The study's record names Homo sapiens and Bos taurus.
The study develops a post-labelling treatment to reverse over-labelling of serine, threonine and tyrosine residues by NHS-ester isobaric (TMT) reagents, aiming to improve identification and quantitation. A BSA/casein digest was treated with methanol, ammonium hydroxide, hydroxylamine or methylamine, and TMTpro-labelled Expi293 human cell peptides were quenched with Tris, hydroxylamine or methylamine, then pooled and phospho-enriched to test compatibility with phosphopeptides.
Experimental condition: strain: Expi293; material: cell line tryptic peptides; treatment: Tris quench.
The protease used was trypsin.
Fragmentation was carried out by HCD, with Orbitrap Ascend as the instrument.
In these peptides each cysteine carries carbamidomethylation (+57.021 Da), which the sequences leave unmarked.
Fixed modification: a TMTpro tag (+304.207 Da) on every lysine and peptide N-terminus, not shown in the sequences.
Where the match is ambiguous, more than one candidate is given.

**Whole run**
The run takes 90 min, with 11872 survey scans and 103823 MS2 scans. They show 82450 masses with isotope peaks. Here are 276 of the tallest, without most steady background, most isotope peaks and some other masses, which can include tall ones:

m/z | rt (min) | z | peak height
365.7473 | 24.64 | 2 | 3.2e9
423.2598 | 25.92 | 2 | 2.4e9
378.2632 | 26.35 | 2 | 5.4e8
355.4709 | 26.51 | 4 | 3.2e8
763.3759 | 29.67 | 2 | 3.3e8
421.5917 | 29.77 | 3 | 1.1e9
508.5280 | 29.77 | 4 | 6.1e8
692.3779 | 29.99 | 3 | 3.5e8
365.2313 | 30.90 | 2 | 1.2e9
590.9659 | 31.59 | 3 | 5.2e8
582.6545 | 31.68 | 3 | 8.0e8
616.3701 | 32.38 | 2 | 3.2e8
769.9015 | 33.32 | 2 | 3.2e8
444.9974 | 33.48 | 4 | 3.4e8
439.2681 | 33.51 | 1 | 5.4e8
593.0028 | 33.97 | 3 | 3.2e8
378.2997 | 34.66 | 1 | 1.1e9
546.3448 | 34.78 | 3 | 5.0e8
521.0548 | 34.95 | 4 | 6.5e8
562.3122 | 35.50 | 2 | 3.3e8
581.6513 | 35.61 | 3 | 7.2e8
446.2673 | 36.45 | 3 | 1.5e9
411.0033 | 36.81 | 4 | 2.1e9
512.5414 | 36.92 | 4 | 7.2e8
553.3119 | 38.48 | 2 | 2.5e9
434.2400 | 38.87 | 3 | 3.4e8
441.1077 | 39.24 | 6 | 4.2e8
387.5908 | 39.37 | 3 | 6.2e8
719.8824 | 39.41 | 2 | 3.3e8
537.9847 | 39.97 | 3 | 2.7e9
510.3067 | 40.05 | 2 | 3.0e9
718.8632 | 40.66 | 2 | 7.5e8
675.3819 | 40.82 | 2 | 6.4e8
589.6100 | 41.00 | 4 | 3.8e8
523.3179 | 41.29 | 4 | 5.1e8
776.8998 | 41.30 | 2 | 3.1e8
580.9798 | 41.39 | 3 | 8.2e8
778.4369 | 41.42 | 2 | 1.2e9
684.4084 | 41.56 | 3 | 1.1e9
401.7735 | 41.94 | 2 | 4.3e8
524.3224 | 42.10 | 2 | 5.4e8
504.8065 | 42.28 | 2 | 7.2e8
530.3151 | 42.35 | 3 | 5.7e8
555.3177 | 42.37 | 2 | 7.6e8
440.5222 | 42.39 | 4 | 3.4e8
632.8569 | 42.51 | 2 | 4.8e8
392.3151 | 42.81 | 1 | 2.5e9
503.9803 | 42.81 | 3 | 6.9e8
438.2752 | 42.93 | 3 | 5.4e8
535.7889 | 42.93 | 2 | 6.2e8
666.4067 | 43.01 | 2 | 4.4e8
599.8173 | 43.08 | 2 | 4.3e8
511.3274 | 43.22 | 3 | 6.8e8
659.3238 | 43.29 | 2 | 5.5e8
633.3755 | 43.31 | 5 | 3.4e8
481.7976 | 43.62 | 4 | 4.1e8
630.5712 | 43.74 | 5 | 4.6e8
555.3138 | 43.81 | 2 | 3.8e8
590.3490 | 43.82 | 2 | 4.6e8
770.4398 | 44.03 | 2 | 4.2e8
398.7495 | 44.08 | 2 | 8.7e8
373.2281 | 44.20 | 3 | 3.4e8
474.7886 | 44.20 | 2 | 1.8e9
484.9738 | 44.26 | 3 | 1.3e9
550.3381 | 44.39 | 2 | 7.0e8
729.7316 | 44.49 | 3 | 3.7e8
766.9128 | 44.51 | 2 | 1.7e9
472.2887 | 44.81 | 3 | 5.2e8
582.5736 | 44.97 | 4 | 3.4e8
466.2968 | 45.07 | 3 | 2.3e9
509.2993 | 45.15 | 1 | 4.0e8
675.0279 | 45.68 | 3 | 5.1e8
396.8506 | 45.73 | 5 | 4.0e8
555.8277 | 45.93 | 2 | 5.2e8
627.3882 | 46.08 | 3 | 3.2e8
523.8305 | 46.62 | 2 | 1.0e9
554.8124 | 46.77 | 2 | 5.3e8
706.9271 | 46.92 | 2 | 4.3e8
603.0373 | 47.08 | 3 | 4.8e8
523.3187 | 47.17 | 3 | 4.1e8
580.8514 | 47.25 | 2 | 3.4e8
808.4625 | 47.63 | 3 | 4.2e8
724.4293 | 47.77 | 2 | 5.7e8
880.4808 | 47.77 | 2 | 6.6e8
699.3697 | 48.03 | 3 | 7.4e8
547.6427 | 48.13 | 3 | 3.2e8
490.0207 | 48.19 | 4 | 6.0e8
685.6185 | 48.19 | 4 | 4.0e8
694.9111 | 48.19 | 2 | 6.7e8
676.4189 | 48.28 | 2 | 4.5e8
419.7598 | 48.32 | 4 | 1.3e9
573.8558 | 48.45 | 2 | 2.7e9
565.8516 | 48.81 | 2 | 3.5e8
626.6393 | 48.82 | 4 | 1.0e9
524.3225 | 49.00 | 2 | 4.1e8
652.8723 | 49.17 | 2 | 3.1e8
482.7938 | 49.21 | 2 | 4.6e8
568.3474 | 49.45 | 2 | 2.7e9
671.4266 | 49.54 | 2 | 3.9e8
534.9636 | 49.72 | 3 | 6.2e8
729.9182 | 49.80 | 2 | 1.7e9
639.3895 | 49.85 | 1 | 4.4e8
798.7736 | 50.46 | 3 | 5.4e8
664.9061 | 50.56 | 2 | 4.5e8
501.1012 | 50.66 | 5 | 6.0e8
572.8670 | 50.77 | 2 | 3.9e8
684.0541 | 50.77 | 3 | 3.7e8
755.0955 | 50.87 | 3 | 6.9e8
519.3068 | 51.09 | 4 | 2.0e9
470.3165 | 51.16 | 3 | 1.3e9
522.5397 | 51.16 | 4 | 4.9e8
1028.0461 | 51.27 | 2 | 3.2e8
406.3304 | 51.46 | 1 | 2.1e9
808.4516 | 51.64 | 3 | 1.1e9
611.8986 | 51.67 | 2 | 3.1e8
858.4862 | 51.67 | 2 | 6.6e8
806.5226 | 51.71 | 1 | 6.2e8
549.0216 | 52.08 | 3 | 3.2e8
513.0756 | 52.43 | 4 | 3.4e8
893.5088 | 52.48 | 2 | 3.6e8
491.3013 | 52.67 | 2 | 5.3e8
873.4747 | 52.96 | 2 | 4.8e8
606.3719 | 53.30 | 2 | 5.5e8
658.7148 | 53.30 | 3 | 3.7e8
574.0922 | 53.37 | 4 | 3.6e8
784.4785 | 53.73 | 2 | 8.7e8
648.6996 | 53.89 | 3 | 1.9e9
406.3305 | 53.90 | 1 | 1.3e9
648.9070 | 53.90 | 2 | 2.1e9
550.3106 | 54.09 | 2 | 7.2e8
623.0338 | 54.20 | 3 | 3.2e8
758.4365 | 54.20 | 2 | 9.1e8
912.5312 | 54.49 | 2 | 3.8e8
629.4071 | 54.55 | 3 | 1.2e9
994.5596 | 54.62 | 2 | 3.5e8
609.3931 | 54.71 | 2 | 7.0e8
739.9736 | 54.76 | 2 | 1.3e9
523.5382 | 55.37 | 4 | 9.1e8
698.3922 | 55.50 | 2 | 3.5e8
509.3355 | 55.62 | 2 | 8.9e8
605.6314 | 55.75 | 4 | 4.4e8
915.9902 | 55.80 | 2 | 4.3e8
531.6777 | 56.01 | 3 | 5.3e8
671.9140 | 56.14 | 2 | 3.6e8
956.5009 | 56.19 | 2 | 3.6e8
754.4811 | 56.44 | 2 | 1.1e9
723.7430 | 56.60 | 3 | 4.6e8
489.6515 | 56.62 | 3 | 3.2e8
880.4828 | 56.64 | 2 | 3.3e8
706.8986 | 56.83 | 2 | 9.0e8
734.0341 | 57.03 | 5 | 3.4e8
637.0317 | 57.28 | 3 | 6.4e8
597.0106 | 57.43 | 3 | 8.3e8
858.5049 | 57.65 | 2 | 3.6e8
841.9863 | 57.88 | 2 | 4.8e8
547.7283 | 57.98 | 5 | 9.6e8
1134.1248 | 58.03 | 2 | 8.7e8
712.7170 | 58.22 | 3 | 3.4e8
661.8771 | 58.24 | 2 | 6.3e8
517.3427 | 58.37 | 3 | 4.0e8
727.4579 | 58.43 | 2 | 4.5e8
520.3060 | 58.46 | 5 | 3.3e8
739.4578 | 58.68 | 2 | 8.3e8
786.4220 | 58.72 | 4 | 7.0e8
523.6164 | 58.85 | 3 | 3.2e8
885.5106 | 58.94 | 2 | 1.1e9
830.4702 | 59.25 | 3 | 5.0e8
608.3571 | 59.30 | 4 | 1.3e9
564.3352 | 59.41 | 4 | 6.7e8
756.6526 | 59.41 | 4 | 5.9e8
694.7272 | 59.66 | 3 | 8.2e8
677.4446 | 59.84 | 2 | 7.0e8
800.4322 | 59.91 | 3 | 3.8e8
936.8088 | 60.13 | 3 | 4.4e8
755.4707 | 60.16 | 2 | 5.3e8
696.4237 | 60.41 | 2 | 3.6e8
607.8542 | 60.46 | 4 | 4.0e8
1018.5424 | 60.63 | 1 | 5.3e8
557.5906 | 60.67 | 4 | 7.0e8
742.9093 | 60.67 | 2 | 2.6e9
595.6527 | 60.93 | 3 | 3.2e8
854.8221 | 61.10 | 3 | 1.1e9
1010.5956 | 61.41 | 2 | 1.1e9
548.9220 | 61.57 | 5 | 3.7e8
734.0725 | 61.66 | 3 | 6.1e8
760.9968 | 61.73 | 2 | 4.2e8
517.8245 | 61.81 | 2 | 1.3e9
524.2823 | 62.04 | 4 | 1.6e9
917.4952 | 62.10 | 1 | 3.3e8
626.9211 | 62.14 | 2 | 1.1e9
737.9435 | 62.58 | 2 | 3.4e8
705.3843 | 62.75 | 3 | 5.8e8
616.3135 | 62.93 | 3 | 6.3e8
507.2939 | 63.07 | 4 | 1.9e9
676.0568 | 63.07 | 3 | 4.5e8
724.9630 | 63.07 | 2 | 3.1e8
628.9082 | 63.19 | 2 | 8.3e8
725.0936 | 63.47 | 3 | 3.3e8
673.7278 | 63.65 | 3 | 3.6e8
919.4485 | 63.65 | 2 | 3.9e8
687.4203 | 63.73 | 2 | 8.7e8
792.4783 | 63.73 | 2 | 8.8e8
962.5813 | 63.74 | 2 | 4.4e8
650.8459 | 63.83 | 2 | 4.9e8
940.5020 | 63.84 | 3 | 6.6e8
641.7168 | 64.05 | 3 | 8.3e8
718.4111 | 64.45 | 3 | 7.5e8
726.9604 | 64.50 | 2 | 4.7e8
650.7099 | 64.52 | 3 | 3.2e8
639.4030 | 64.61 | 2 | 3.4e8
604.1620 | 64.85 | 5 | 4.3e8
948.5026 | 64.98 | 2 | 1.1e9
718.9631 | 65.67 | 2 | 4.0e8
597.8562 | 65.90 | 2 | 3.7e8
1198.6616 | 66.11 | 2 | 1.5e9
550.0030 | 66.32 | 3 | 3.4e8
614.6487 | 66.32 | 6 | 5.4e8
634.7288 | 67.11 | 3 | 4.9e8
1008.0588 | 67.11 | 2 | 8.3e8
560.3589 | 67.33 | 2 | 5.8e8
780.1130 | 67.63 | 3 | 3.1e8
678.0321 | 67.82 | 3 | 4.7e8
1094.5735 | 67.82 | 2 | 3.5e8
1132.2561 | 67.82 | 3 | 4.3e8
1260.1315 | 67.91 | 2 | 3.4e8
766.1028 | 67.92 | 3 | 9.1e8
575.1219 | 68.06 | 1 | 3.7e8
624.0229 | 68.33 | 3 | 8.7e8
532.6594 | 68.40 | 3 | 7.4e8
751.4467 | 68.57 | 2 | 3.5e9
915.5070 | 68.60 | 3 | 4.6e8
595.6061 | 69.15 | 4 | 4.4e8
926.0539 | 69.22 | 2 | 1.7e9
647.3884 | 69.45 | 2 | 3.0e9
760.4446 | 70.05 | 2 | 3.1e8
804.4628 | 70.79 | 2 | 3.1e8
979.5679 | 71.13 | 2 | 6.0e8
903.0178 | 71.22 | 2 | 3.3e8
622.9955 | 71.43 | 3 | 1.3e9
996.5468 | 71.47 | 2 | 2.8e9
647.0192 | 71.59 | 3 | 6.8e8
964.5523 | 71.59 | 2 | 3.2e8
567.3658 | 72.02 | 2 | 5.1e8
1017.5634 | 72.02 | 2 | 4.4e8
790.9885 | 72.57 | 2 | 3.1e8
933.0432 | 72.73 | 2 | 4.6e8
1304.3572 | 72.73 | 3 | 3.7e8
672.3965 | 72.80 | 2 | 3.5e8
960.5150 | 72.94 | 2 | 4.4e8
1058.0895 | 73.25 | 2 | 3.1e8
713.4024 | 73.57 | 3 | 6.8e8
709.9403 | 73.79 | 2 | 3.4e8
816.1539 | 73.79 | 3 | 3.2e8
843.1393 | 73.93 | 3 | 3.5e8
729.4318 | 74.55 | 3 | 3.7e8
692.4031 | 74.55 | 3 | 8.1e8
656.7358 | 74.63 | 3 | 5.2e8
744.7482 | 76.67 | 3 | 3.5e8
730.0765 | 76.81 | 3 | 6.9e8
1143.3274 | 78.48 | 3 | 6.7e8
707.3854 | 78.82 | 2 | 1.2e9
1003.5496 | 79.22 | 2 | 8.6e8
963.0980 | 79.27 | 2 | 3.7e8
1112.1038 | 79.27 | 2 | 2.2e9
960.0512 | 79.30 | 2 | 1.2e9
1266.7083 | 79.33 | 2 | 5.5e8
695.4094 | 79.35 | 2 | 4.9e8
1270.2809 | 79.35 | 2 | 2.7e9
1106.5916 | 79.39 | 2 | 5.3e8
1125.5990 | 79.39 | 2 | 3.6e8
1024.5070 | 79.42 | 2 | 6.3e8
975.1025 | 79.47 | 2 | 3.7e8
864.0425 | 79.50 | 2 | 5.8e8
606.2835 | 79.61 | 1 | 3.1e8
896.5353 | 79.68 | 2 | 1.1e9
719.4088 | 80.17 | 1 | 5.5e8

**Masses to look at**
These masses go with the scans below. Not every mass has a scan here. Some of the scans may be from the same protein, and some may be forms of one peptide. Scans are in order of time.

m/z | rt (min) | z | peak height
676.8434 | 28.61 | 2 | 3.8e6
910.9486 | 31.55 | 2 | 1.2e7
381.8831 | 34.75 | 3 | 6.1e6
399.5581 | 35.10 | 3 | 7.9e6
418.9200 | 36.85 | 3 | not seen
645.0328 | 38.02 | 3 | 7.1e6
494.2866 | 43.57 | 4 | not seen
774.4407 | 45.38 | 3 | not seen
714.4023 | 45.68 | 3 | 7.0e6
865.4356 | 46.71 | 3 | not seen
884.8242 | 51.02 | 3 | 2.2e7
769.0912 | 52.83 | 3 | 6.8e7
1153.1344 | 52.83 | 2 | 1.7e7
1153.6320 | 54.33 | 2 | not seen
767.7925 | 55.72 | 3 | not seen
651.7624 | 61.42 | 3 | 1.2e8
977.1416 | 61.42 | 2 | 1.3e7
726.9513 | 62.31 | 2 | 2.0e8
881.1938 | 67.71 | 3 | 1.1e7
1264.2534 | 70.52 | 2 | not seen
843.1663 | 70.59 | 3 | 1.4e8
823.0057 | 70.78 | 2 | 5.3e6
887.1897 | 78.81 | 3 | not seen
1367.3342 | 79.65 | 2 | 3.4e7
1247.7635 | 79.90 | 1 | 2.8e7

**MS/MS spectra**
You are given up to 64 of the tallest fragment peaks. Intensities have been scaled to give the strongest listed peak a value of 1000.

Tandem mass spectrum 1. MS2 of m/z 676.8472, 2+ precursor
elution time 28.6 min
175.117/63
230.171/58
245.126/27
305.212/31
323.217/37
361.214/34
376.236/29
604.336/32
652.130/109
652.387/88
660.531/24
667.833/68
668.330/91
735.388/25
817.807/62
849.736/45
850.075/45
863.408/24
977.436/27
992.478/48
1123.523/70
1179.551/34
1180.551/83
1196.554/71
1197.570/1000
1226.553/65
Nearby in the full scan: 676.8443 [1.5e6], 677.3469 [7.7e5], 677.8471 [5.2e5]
Explained peaks:
y1	175.12
y3	361.21
y7	863.41
y8	977.44
b3	604.34
b4	735.39
b6	992.48
y2-NH3	245.13
precursor-H2O 2+	667.83
precursor-NH3 2+	668.33
tag ion	305.21
Matches:
1) ANNMQEVSR (confident, 99%)
Protein: Mitochondrial disaggregase (CLPB, Q9H078)

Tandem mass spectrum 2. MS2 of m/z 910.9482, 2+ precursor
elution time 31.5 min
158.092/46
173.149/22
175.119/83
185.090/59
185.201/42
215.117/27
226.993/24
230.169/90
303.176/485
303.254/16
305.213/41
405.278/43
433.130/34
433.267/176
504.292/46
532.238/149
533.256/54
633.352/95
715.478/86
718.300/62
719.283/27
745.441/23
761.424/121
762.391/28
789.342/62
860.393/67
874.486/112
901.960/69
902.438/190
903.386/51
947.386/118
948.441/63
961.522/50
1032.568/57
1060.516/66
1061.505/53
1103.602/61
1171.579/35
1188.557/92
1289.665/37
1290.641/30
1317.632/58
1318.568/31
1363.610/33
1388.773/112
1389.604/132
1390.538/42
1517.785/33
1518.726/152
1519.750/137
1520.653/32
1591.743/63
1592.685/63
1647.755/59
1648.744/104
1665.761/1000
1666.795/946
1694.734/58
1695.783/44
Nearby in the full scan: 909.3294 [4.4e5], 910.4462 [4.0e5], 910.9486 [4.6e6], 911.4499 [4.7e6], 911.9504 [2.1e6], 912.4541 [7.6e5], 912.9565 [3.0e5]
Explained peaks:
y1	175.12
y3	303.18
y6	532.24
y8	718.30
y9	789.34
y10	860.39
y12	1060.52
y13	1188.56
b1	433.27
b3	633.35
b4	761.42
b5	874.49
b6	961.52
b7	1032.57
b8	1103.60
b10	1289.67
b13	1518.73
y1-NH3	158.09
y2-NH3	215.12
a1	405.28
precursor-H2O 2+	901.96
precursor-NH3 2+	902.44
tag ion	305.21
Matches:
1) QAEQLSAAGEGGDAGR (confident, 99%)
Protein: RNA-binding protein PNO1 (PNO1, Q9NRX1)

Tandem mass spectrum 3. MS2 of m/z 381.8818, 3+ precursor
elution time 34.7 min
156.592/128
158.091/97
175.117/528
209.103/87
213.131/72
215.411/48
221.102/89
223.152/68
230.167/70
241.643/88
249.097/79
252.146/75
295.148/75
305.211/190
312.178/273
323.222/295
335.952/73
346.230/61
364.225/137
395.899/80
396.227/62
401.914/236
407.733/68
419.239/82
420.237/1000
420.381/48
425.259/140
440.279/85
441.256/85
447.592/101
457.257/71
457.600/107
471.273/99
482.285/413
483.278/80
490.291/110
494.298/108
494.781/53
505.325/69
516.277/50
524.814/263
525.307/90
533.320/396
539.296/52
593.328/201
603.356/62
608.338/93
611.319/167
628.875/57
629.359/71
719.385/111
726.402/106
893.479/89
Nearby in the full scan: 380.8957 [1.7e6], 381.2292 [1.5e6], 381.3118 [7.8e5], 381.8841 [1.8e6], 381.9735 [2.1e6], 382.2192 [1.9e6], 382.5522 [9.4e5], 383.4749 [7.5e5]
Explained peaks:
y1	175.12
y2	312.18
y2 2+	156.59
y3	425.26
y3 2+	213.13
y4	482.29
y4 2+	241.64
y5	611.32
b1	420.24
b2	533.32
b4	719.39
y1-NH3	158.09
y2-NH3	295.15
a2	505.33
tag ion	305.21
Matches:
1) DLEGLHR (confident, 99%)
Protein: Stromal interaction molecule 1 (STIM1, Q13586)

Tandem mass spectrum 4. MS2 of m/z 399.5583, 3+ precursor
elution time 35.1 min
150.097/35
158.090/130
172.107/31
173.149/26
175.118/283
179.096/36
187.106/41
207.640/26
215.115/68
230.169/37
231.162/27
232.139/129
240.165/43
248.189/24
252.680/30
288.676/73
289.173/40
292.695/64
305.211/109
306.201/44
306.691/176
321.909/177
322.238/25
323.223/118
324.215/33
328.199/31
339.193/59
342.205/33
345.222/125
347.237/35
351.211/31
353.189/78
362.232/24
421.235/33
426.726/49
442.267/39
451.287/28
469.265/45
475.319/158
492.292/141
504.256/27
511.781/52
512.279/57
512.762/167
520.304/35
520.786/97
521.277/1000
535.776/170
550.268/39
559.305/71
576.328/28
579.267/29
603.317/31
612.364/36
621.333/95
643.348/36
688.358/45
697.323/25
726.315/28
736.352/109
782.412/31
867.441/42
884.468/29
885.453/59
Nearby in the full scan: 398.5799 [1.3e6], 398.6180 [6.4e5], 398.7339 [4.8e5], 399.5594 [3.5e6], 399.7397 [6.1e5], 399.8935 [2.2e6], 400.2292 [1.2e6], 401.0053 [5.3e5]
Explained peaks:
y1	175.12
y2	232.14
y3	345.22
y4	492.29
y5	621.33
y6	736.35
b1 2+	231.16
b2	576.33
b2 2+	288.68
b3 2+	353.19
b4 2+	426.73
b6 2+	511.78
y1-NH3	158.09
y2-NH3	215.12
y3-NH3	328.20
y5-H2O	603.32
b2-NH3	559.31
b3-NH3	688.36
tag ion	305.21
b6 2+ isotope	512.28
Matches:
1) RDEFLGR (confident, 99%)
Protein: Mitochondrial disaggregase (CLPB, Q9H078)

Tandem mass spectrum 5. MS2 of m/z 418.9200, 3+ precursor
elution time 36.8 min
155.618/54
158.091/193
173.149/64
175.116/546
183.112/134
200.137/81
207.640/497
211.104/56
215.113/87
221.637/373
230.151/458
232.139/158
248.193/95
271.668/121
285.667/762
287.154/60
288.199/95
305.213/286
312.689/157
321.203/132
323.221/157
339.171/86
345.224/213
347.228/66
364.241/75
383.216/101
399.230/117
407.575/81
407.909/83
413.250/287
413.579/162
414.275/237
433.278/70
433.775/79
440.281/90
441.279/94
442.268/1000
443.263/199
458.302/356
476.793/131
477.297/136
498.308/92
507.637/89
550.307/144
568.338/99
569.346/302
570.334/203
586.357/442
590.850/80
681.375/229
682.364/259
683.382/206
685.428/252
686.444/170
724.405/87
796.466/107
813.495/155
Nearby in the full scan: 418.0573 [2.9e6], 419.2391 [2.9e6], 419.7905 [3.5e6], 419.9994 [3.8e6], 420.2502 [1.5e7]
Explained peaks:
y1	175.12
y2	232.14
y3	345.22
y4	458.30
y5	586.36
y6	685.43
y7	813.50
b1	442.27
b1 2+	221.64
b2	570.33
b2 2+	285.67
b4 2+	399.23
y1-NH3	158.09
y2-NH3	215.11
y4-NH3	441.28
y5-NH3	569.35
y7-NH3	796.47
a1	414.28
precursor-NH3 3+	413.25
tag ion	305.21
Matches:
1) HQVQLLGR (confident, 99%)
Protein: Probable ATP-dependent RNA helicase DDX23 (DDX23, Q9BUQ8)

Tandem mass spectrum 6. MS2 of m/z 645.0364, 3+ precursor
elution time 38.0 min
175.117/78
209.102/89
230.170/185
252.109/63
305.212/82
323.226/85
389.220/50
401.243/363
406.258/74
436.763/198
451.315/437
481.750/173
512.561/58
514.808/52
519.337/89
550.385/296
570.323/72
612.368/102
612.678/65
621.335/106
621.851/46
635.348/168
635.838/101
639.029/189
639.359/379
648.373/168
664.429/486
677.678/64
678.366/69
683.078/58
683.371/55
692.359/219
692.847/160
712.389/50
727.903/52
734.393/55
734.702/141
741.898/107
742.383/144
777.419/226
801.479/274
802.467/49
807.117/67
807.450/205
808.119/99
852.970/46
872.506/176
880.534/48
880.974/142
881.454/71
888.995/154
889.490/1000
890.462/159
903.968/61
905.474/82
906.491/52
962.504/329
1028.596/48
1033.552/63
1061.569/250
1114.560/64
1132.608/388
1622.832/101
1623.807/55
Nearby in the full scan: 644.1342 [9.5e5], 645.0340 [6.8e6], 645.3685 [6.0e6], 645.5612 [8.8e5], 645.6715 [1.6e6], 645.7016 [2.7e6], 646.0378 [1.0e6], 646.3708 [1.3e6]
Explained peaks:
y1	451.32
y2	550.39
y3	664.43
y4	801.48
y4 2+	401.24
y5	872.51
y5 2+	436.76
y7	1028.60
y7 2+	514.81
b1	406.26
b2	519.34
b3	648.37
b4	777.42
b5	905.47
b6	962.50
b7	1061.57
b8	1132.61
b9 2+	635.35
b10 2+	692.36
b11 2+	741.90
y8-NH3 2+	570.32
precursor-H2O 3+	639.03
precursor-NH3 3+	639.36
internal-AH	209.10
internal-HN	252.11
tag ion	305.21
Matches:
1) TLEEQGVAHNVK (confident, 99%)
Protein: NEDD8 ultimate buster 1 (NUB1, Q9Y5A7)

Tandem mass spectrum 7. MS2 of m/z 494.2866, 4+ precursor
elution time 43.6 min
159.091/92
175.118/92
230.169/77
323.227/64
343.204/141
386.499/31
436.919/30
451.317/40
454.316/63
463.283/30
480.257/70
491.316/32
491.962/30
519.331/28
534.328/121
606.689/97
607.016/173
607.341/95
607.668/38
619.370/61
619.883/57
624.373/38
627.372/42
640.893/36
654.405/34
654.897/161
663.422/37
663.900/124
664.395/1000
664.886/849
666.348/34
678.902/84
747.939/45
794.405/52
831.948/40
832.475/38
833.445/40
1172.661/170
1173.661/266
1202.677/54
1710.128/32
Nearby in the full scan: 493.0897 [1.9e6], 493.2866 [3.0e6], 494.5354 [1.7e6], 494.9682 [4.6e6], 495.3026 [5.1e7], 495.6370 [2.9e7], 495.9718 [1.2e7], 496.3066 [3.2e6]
Explained peaks:
y1	175.12
y3	343.20
y5	666.35
y7	794.41
b3 2+	454.32
b4 2+	534.33
b7 2+	654.90
b8 2+	747.94
imm. W	159.09
Matches:
1) KVACIGAWHPAR (confident, 99%)
Protein: Large ribosomal subunit protein uL3 (RPL3, P39023) (or a close relative)

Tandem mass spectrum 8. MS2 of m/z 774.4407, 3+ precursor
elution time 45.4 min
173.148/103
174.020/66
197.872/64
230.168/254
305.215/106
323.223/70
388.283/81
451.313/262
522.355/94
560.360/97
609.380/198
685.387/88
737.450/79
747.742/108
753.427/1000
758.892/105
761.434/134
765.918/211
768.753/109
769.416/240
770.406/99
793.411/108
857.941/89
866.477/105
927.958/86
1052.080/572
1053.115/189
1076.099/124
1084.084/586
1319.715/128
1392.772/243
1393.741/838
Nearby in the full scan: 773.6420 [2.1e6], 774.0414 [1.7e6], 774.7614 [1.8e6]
Explained peaks: no assignments
Matches: no reliable match

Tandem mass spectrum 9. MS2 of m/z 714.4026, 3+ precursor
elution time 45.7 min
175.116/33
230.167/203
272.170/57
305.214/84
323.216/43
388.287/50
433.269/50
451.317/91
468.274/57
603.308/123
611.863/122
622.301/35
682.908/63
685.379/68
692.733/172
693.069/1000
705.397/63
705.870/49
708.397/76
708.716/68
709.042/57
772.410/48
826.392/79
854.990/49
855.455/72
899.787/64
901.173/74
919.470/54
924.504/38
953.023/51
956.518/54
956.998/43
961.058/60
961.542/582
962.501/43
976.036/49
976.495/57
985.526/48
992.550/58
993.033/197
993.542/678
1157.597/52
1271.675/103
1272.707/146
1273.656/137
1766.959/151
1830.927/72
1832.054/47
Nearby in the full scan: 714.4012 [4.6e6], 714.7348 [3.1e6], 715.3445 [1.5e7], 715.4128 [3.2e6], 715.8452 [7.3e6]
Explained peaks:
y1	451.32
y3	685.38
y4	772.41
y5	919.47
b1	433.27
b5 2+	611.86
precursor-CH4SO 3+	693.07
precursor-H2O 3+	708.40
precursor-NH3 3+	708.72
tag ion	305.21
Matches:
1) QLEKDFSSM(ox)K (fairly confident, 90%)
Protein: Large ribosomal subunit protein uL3 (RPL3, P39023)

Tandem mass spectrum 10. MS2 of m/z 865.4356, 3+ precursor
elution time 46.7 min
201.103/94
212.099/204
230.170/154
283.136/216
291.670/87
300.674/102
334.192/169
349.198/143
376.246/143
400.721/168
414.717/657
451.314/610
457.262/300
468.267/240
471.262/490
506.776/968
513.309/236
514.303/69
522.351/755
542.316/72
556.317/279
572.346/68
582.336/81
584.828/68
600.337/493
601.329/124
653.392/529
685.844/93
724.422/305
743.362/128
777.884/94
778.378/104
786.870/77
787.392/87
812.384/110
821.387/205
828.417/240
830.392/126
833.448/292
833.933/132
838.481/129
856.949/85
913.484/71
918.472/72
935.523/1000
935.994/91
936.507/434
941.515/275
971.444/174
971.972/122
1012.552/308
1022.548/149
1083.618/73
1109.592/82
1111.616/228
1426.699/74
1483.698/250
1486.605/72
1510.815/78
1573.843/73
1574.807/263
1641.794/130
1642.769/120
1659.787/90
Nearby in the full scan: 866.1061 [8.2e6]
Explained peaks:
y1	451.31
y2	522.35
y3	653.39
y4	724.42
y5	838.48
y6	935.52
y6 2+	468.27
y7	1022.55
y8	1109.59
y11	1426.70
y12	1483.70
b1	376.25
b2	513.31
b3	600.34
b3 2+	300.67
b4 2+	349.20
b5	828.42
b5 2+	414.72
b6	941.52
b6 2+	471.26
b7	1012.55
b7 2+	506.78
b8	1111.62
b8 2+	556.32
b9 2+	584.83
b11 2+	685.84
b12 2+	743.36
b13 2+	786.87
b14	1659.79
b14 2+	830.39
b17 2+	971.44
b3-H2O	582.34
b3-H2O 2+	291.67
b13-H2O 2+	777.88
b14-H2O	1641.79
b14-H2O 2+	821.39
a3	572.35
a8	1083.62
internal-PN	212.10
internal-PNA	283.14
b13-H2O 2+ isotope	778.38
Matches:
1) AHSPMIAVGSDDSSPNAMAK (confident, 99%)
Protein: Nucleoporin SEH1 (SEH1L, Q96EE3)

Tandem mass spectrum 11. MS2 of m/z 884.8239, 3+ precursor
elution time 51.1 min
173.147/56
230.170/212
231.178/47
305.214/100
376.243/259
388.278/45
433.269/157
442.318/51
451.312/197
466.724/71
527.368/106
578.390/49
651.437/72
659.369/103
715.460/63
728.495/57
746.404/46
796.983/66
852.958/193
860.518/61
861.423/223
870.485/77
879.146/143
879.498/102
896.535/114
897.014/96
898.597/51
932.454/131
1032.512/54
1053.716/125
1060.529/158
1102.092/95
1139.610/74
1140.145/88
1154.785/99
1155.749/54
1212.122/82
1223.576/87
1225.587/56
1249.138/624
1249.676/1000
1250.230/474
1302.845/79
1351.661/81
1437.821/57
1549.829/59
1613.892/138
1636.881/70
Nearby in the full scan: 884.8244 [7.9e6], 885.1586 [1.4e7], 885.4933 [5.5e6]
Explained peaks:
y1	451.31
y2 2+	442.32
y4	1053.72
y4 2+	527.37
y5	1154.79
y6 2+	651.44
y7 2+	715.46
y8 2+	796.98
y10 2+	896.54
b2	433.27
b4	659.37
b5	746.40
b6	861.42
b7	932.45
b8	1060.53
b9	1223.58
b10	1351.66
y14-NH3 2+	1102.09
precursor-NH3 3+	879.15
tag ion	305.21
Matches:
1) AGPESDAQYQFTGIKK (confident, 99%)
Protein: ATP synthase F(0) complex subunit k, mitochondrial (ATP5MK, Q96IX5)

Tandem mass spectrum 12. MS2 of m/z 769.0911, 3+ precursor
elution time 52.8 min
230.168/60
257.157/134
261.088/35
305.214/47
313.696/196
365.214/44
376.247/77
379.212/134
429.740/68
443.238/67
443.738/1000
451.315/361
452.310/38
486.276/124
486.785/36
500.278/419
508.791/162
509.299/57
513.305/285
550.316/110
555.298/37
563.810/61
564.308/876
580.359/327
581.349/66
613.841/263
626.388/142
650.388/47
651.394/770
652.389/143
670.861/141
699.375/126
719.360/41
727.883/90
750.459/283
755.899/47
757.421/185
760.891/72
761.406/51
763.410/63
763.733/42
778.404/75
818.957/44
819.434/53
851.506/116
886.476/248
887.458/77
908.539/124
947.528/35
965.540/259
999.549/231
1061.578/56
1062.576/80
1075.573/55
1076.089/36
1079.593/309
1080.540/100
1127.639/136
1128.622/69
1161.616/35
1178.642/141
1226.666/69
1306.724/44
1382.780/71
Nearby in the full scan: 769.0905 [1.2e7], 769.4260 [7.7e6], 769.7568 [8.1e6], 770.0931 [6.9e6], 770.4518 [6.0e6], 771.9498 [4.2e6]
Explained peaks:
y1	451.32
y2	580.36
y3	651.39
y4	750.46
y5	851.51
y6	908.54
y7	965.54
y8	1079.59
y9	1178.64
y10	1306.72
b1	376.25
b2	513.31
b2 2+	257.16
b3	626.39
b3 2+	313.70
b4	757.42
b4 2+	379.21
b5	886.48
b5 2+	443.74
b6	999.55
b6 2+	500.28
b7 2+	564.31
b8	1226.67
b8 2+	613.84
b9 2+	670.86
b10 2+	699.38
b11 2+	727.88
b12 2+	778.40
y7-H2O	947.53
y8-H2O	1061.58
y8-NH3	1062.58
y9-NH3	1161.62
b7-H2O 2+	555.30
b11-NH3 2+	719.36
b13-NH3 2+	819.43
precursor-NH3 3+	763.41
internal-ME	261.09
Matches:
1) AHLMEIQVNGGTVAEK (confident, 99%)
Protein: Large ribosomal subunit protein uL3 (RPL3, P39023)

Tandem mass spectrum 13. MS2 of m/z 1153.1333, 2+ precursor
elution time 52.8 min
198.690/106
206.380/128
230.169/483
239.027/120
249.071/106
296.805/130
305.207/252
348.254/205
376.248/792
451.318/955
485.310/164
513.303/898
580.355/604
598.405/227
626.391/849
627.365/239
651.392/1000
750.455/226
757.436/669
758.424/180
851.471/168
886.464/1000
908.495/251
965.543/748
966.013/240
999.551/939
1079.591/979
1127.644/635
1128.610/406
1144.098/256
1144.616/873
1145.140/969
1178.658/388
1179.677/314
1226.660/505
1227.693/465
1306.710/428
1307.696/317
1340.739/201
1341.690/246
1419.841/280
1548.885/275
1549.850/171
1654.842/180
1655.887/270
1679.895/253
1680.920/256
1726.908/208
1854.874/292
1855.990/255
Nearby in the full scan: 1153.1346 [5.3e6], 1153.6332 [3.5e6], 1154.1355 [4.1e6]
Same neutral mass as scan 12, in a different charge state and at about the same time. The peaks in common include scan 12's y1, y2, y3, y4, y7, y8, y9 and y10.
Explained peaks:
y1	451.32
y2	580.36
y3	651.39
y4	750.46
y7	965.54
y8	1079.59
y9	1178.66
y10	1306.71
y11	1419.84
y12	1548.89
y13	1679.90
b1	376.25
b2	513.30
b3	626.39
b4	757.44
b5	886.46
b6	999.55
b8	1226.66
b9	1340.74
b13	1654.84
a1	348.25
a2	485.31
a3	598.41
precursor-NH3 2+	1144.62
Matches:
1) AHLMEIQVNGGTVAEK (confident, 99%)
Protein: Large ribosomal subunit protein uL3 (RPL3, P39023)

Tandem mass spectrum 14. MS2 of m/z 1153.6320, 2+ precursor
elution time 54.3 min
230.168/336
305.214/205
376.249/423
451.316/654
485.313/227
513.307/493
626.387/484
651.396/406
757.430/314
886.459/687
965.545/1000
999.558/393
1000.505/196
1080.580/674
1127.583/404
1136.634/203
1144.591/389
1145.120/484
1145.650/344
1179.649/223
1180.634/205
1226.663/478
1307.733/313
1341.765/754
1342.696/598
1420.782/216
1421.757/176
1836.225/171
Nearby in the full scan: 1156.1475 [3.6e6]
Compared with scan 13, this peptide measures about 1.00 Da heavier. Shared peaks include scan 13's b1, b2, b3, b4, b6, y1, y3 and y7. Moved by the same mass: scan 13's y8 to 1080.58, y9 to 1179.65.
Explained peaks:
y1	451.32
y3	651.40
y7	965.55
y8	1080.58
y9	1179.65
y11	1420.78
b1	376.25
b2	513.31
b3	626.39
b4	757.43
b6	999.56
a2	485.31
precursor-NH3 2+	1145.12
tag ion	305.21
Matches:
1) AHLMEIQVN(deam)GGTVAEK (confident, 98%)
Protein: Large ribosomal subunit protein uL3 (RPL3, P39023)

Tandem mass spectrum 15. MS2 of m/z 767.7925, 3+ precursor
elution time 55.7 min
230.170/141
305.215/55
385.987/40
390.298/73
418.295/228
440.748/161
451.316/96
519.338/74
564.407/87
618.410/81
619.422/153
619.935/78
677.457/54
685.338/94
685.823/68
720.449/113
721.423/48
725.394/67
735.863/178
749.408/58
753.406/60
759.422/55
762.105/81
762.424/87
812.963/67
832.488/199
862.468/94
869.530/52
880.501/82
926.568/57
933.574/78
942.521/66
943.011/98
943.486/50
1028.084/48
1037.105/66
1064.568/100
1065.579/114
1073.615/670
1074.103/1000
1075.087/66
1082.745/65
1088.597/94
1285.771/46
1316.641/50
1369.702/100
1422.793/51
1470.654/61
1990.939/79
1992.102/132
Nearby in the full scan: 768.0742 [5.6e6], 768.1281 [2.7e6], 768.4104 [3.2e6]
Explained peaks:
y1	451.32
y2	564.41
y5 2+	619.42
y7 2+	720.45
b1	418.30
b2	519.34
b3	618.41
b5	862.47
a1	390.30
precursor-NH3 3+	762.11
Matches:
1) ITVEDSDKQLLK (confident, 99%)
Protein: Mitochondrial disaggregase (CLPB, Q9H078)

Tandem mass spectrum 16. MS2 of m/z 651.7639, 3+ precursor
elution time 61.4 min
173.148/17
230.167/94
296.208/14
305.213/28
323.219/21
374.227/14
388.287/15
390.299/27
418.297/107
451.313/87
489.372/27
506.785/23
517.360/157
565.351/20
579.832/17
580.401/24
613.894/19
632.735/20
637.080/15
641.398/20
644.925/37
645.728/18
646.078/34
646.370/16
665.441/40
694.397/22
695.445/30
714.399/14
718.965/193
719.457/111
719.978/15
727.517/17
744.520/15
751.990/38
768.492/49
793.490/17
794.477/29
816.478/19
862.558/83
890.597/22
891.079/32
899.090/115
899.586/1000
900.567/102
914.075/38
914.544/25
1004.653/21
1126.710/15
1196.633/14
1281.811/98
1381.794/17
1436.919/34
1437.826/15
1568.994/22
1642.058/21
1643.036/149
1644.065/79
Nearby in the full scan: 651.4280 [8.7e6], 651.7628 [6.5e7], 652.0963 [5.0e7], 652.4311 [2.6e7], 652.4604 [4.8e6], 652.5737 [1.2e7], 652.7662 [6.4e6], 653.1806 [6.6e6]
Explained peaks:
y1	451.31
y3	665.44
y4	794.48
y5 2+	613.89
y7	1436.92
y7 2+	718.97
y8 2+	768.49
b1	418.30
b2	517.36
b4	727.52
b5 2+	580.40
b6 2+	644.93
b7 2+	695.45
b8 2+	751.99
a1	390.30
a2	489.37
precursor-NH3 3+	646.08
tag ion	305.21
Matches:
1) LVPLKETIK (confident, 99%)
Protein: ATP synthase F(1) complex subunit beta, mitochondrial (ATP5F1B, P06576)

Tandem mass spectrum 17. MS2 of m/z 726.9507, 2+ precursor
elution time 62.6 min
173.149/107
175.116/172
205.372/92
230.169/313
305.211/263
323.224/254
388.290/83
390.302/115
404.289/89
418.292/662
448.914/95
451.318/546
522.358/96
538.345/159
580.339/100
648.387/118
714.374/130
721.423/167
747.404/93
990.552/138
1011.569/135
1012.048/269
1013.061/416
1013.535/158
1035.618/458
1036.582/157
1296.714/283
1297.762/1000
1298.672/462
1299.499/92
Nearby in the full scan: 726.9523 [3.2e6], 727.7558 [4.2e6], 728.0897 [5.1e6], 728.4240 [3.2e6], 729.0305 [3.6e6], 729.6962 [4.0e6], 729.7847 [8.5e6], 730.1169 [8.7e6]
Explained peaks: no assignments
Matches: unidentified

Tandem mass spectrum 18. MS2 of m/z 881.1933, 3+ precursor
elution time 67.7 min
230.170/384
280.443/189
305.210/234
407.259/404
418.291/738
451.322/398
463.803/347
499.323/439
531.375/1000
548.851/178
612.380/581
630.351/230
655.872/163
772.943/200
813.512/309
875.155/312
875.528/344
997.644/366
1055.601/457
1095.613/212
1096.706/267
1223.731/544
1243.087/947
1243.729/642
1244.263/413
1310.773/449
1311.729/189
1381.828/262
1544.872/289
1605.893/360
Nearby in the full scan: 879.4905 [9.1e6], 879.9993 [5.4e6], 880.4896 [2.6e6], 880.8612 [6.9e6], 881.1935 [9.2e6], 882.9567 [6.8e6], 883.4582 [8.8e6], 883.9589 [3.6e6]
Explained peaks:
y1	451.32
y3 2+	499.32
y5	1223.73
y5 2+	612.38
y6	1310.77
y7	1381.83
y8	1544.87
y8 2+	772.94
y14 2+	1055.60
b1	418.29
b2	531.38
b5	813.51
b7	997.64
b8	1096.71
b15 2+	1095.61
tag ion	305.21
Matches:
1) LLPQGLAVYASPENKK at M+1 (fairly confident, 90%)
Protein: Large ribosomal subunit protein bL9m (MRPL9, Q9BYD2)

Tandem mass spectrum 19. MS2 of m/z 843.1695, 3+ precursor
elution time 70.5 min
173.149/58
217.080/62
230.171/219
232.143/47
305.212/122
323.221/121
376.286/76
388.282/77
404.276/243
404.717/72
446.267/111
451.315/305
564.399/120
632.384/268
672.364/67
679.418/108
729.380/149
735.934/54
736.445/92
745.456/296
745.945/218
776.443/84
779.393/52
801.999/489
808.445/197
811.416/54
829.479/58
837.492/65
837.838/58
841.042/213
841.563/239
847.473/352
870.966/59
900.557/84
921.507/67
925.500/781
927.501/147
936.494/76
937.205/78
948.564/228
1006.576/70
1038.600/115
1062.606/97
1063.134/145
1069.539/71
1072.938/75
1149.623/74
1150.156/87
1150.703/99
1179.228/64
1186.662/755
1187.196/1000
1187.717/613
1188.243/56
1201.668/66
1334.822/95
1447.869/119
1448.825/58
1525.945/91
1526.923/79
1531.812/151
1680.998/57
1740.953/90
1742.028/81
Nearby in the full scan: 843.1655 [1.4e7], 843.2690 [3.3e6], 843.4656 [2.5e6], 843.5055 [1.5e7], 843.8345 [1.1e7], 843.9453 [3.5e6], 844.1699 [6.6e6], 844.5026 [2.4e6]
Explained peaks:
y2	232.14
y4	446.27
y6	672.36
y7	729.38
y9	925.50
y10	1038.60
y11 2+	735.93
y13	1681.00
y16 2+	948.56
y18 2+	1062.61
b1	404.28
b3	632.38
b5	776.44
b6	847.47
b9 2+	745.46
b10 2+	802.00
y8-NH3	811.42
b6-H2O	829.48
b9-H2O 2+	736.45
a1	376.29
precursor-NH3 3+	837.49
tag ion	305.21
Matches:
1) VLDSGAPIKIPVGPETLGR (confident, 99%)
Protein: ATP synthase F(1) complex subunit beta, mitochondrial (ATP5F1B, P06576)

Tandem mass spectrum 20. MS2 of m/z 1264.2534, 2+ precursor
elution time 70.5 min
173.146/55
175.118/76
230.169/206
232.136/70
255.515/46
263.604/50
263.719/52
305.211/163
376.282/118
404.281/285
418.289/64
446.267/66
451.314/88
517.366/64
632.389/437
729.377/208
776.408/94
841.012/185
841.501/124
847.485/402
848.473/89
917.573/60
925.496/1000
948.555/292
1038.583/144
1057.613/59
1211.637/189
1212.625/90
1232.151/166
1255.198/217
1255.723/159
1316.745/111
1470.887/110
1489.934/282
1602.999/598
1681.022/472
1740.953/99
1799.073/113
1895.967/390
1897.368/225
The same neutral mass as scan 19, at another charge and at about the same time. Recurring here: scan 19's b6, y2, y4, y7, y9, y10, y13 and y16 2+.
Explained peaks:
y1	175.12
y2	232.14
y4	446.27
y7	729.38
y9	925.50
y10	1038.58
y11	1470.89
y13	1681.02
y13 2+	841.01
y16 2+	948.56
b1	404.28
b2	517.37
b3	632.39
b6	847.49
b8	1057.61
b9	1489.93
b10	1603.00
a1	376.28
precursor-NH3 2+	1255.72
tag ion	305.21
Matches:
1) VLDSGAPIKIPVGPETLGR (confident, 99%)
Protein: ATP synthase F(1) complex subunit beta, mitochondrial (ATP5F1B, P06576)

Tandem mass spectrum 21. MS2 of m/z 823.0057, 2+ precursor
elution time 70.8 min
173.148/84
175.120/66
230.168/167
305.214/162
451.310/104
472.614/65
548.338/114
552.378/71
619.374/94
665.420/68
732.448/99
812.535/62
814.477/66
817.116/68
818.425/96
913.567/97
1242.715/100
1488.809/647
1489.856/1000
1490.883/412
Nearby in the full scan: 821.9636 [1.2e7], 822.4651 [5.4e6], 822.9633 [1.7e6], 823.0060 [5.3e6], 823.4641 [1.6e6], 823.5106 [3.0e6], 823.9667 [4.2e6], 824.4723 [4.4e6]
Explained peaks:
y2	552.38
y4	812.54
y5	913.57
b3	548.34
b4	619.37
b5	732.45
tag ion	305.21
Matches:
1) SGVAITFLTK (fairly confident, 90%)
Protein: Probable ATP-dependent RNA helicase DDX23 (DDX23, Q9BUQ8)

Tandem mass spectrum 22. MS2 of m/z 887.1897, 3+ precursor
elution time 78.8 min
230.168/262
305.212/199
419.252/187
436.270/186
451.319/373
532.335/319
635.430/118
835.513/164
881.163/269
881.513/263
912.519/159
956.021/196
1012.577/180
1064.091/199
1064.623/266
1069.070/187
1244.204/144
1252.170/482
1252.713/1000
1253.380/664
Explained peaks:
y1	451.32
y3	635.43
b1	419.25
b2	532.34
b10 2+	912.52
b11 2+	956.02
b12 2+	1012.58
precursor-NH3 3+	881.16
tag ion	305.21
Matches:
1) NLPFSVENKWSLLAK at M+1 (fairly confident, 90%)
Protein: Cytochrome c oxidase subunit 7C, mitochondrial (COX7C, P15954)

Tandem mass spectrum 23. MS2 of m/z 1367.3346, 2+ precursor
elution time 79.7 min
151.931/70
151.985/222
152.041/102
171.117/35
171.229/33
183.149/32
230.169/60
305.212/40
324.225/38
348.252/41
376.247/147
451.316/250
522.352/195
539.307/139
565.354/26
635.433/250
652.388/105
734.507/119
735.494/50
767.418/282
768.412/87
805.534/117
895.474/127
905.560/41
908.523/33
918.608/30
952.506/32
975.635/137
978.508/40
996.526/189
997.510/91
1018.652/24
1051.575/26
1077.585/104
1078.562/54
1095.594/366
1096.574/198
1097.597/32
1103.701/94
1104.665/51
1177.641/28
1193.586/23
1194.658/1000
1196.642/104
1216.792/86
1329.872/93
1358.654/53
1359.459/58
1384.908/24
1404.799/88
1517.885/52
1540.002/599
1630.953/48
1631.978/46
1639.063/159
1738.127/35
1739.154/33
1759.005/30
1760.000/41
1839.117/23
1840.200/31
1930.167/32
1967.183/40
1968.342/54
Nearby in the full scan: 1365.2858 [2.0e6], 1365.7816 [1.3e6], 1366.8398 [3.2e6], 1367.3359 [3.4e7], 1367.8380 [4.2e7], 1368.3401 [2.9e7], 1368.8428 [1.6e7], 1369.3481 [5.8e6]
Explained peaks:
y1	451.32
y2	522.35
y3	635.43
y4	734.51
y5	805.53
y6	918.61
y7	975.64
y8	1103.70
y9	1216.79
y10	1329.87
y12	1540.00
y13	1639.06
y14	1738.13
b1	376.25
b2	539.31
b3	652.39
b4	767.42
b5	895.47
b6	996.53
b7	1095.59
b8	1194.66
b10	1404.80
b11	1517.89
b12	1630.95
b13	1759.01
b6-H2O	978.51
b7-H2O	1077.59
b7-NH3	1078.56
b8-NH3	1177.64
a1	348.25
internal-PIL	324.23
tag ion	305.21
b13 isotope	1760.00
Matches:
1) AYLDQTVVPILLQGLAVLAK (confident, 99%)
Protein: Protein dpy-30 homolog (DPY30, Q9C005)

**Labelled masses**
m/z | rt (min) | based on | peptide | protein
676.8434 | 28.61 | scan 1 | ANNMQEVSR | CLPB
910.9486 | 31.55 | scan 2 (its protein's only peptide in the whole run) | QAEQLSAAGEGGDAGR | PNO1 (rests on one peptide)
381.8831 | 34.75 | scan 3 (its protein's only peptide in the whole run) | DLEGLHR | STIM1 (rests on one peptide)
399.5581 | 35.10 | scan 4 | RDEFLGR | CLPB
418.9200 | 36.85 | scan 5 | HQVQLLGR | DDX23
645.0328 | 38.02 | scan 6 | TLEEQGVAHNVK | NUB1
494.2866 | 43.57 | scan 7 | KVACIGAWHPAR | RPL3 (or a close relative)
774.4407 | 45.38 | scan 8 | no label | -
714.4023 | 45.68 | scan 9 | QLEKDFSSM(ox)K | RPL3
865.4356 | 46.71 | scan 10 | AHSPMIAVGSDDSSPNAMAK | SEH1L
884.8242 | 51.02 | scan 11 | AGPESDAQYQFTGIKK | ATP5MK
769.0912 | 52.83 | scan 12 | AHLMEIQVNGGTVAEK | RPL3
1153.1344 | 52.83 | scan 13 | AHLMEIQVNGGTVAEK | RPL3
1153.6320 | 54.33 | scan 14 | AHLMEIQVN(deam)GGTVAEK | RPL3
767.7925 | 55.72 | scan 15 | ITVEDSDKQLLK | CLPB
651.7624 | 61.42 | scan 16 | LVPLKETIK | ATP5F1B
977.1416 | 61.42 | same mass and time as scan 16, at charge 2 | LVPLKETIK | ATP5F1B
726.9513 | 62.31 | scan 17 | no label | -
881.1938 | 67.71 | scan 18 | LLPQGLAVYASPENKK at M+1 | MRPL9
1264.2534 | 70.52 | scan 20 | VLDSGAPIKIPVGPETLGR | ATP5F1B
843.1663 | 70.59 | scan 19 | VLDSGAPIKIPVGPETLGR | ATP5F1B
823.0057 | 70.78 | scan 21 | SGVAITFLTK | DDX23
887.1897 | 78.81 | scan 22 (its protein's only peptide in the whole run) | NLPFSVENKWSLLAK at M+1 | COX7C (rests on one peptide)
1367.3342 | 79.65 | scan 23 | AYLDQTVVPILLQGLAVLAK | DPY30
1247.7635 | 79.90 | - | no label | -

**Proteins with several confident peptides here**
- Scans 1, 4 and 15: 3 peptides of Mitochondrial disaggregase (CLPB, Q9H078). These scans cover residues 144-152, 555-561 and 651-662 of its 707 residues.
- Scans 5 and 21: 2 peptides of Probable ATP-dependent RNA helicase DDX23 (DDX23, Q9BUQ8). These scans cover residues 294-301 and 761-770 of its 820 residues.
- Scans 7, 9, 12, 13 and 14: 3 peptides of Large ribosomal subunit protein uL3 (RPL3, P39023). These scans cover residues 145-154, 178-193 and 250-261 of its 403 residues. 1 of the peptides could also come from a close relative.
- Scans 16, 19 and 20: 2 peptides of ATP synthase F(1) complex subunit beta, mitochondrial (ATP5F1B, P06576). These scans cover residues 125-143 and 481-489 of its 529 residues.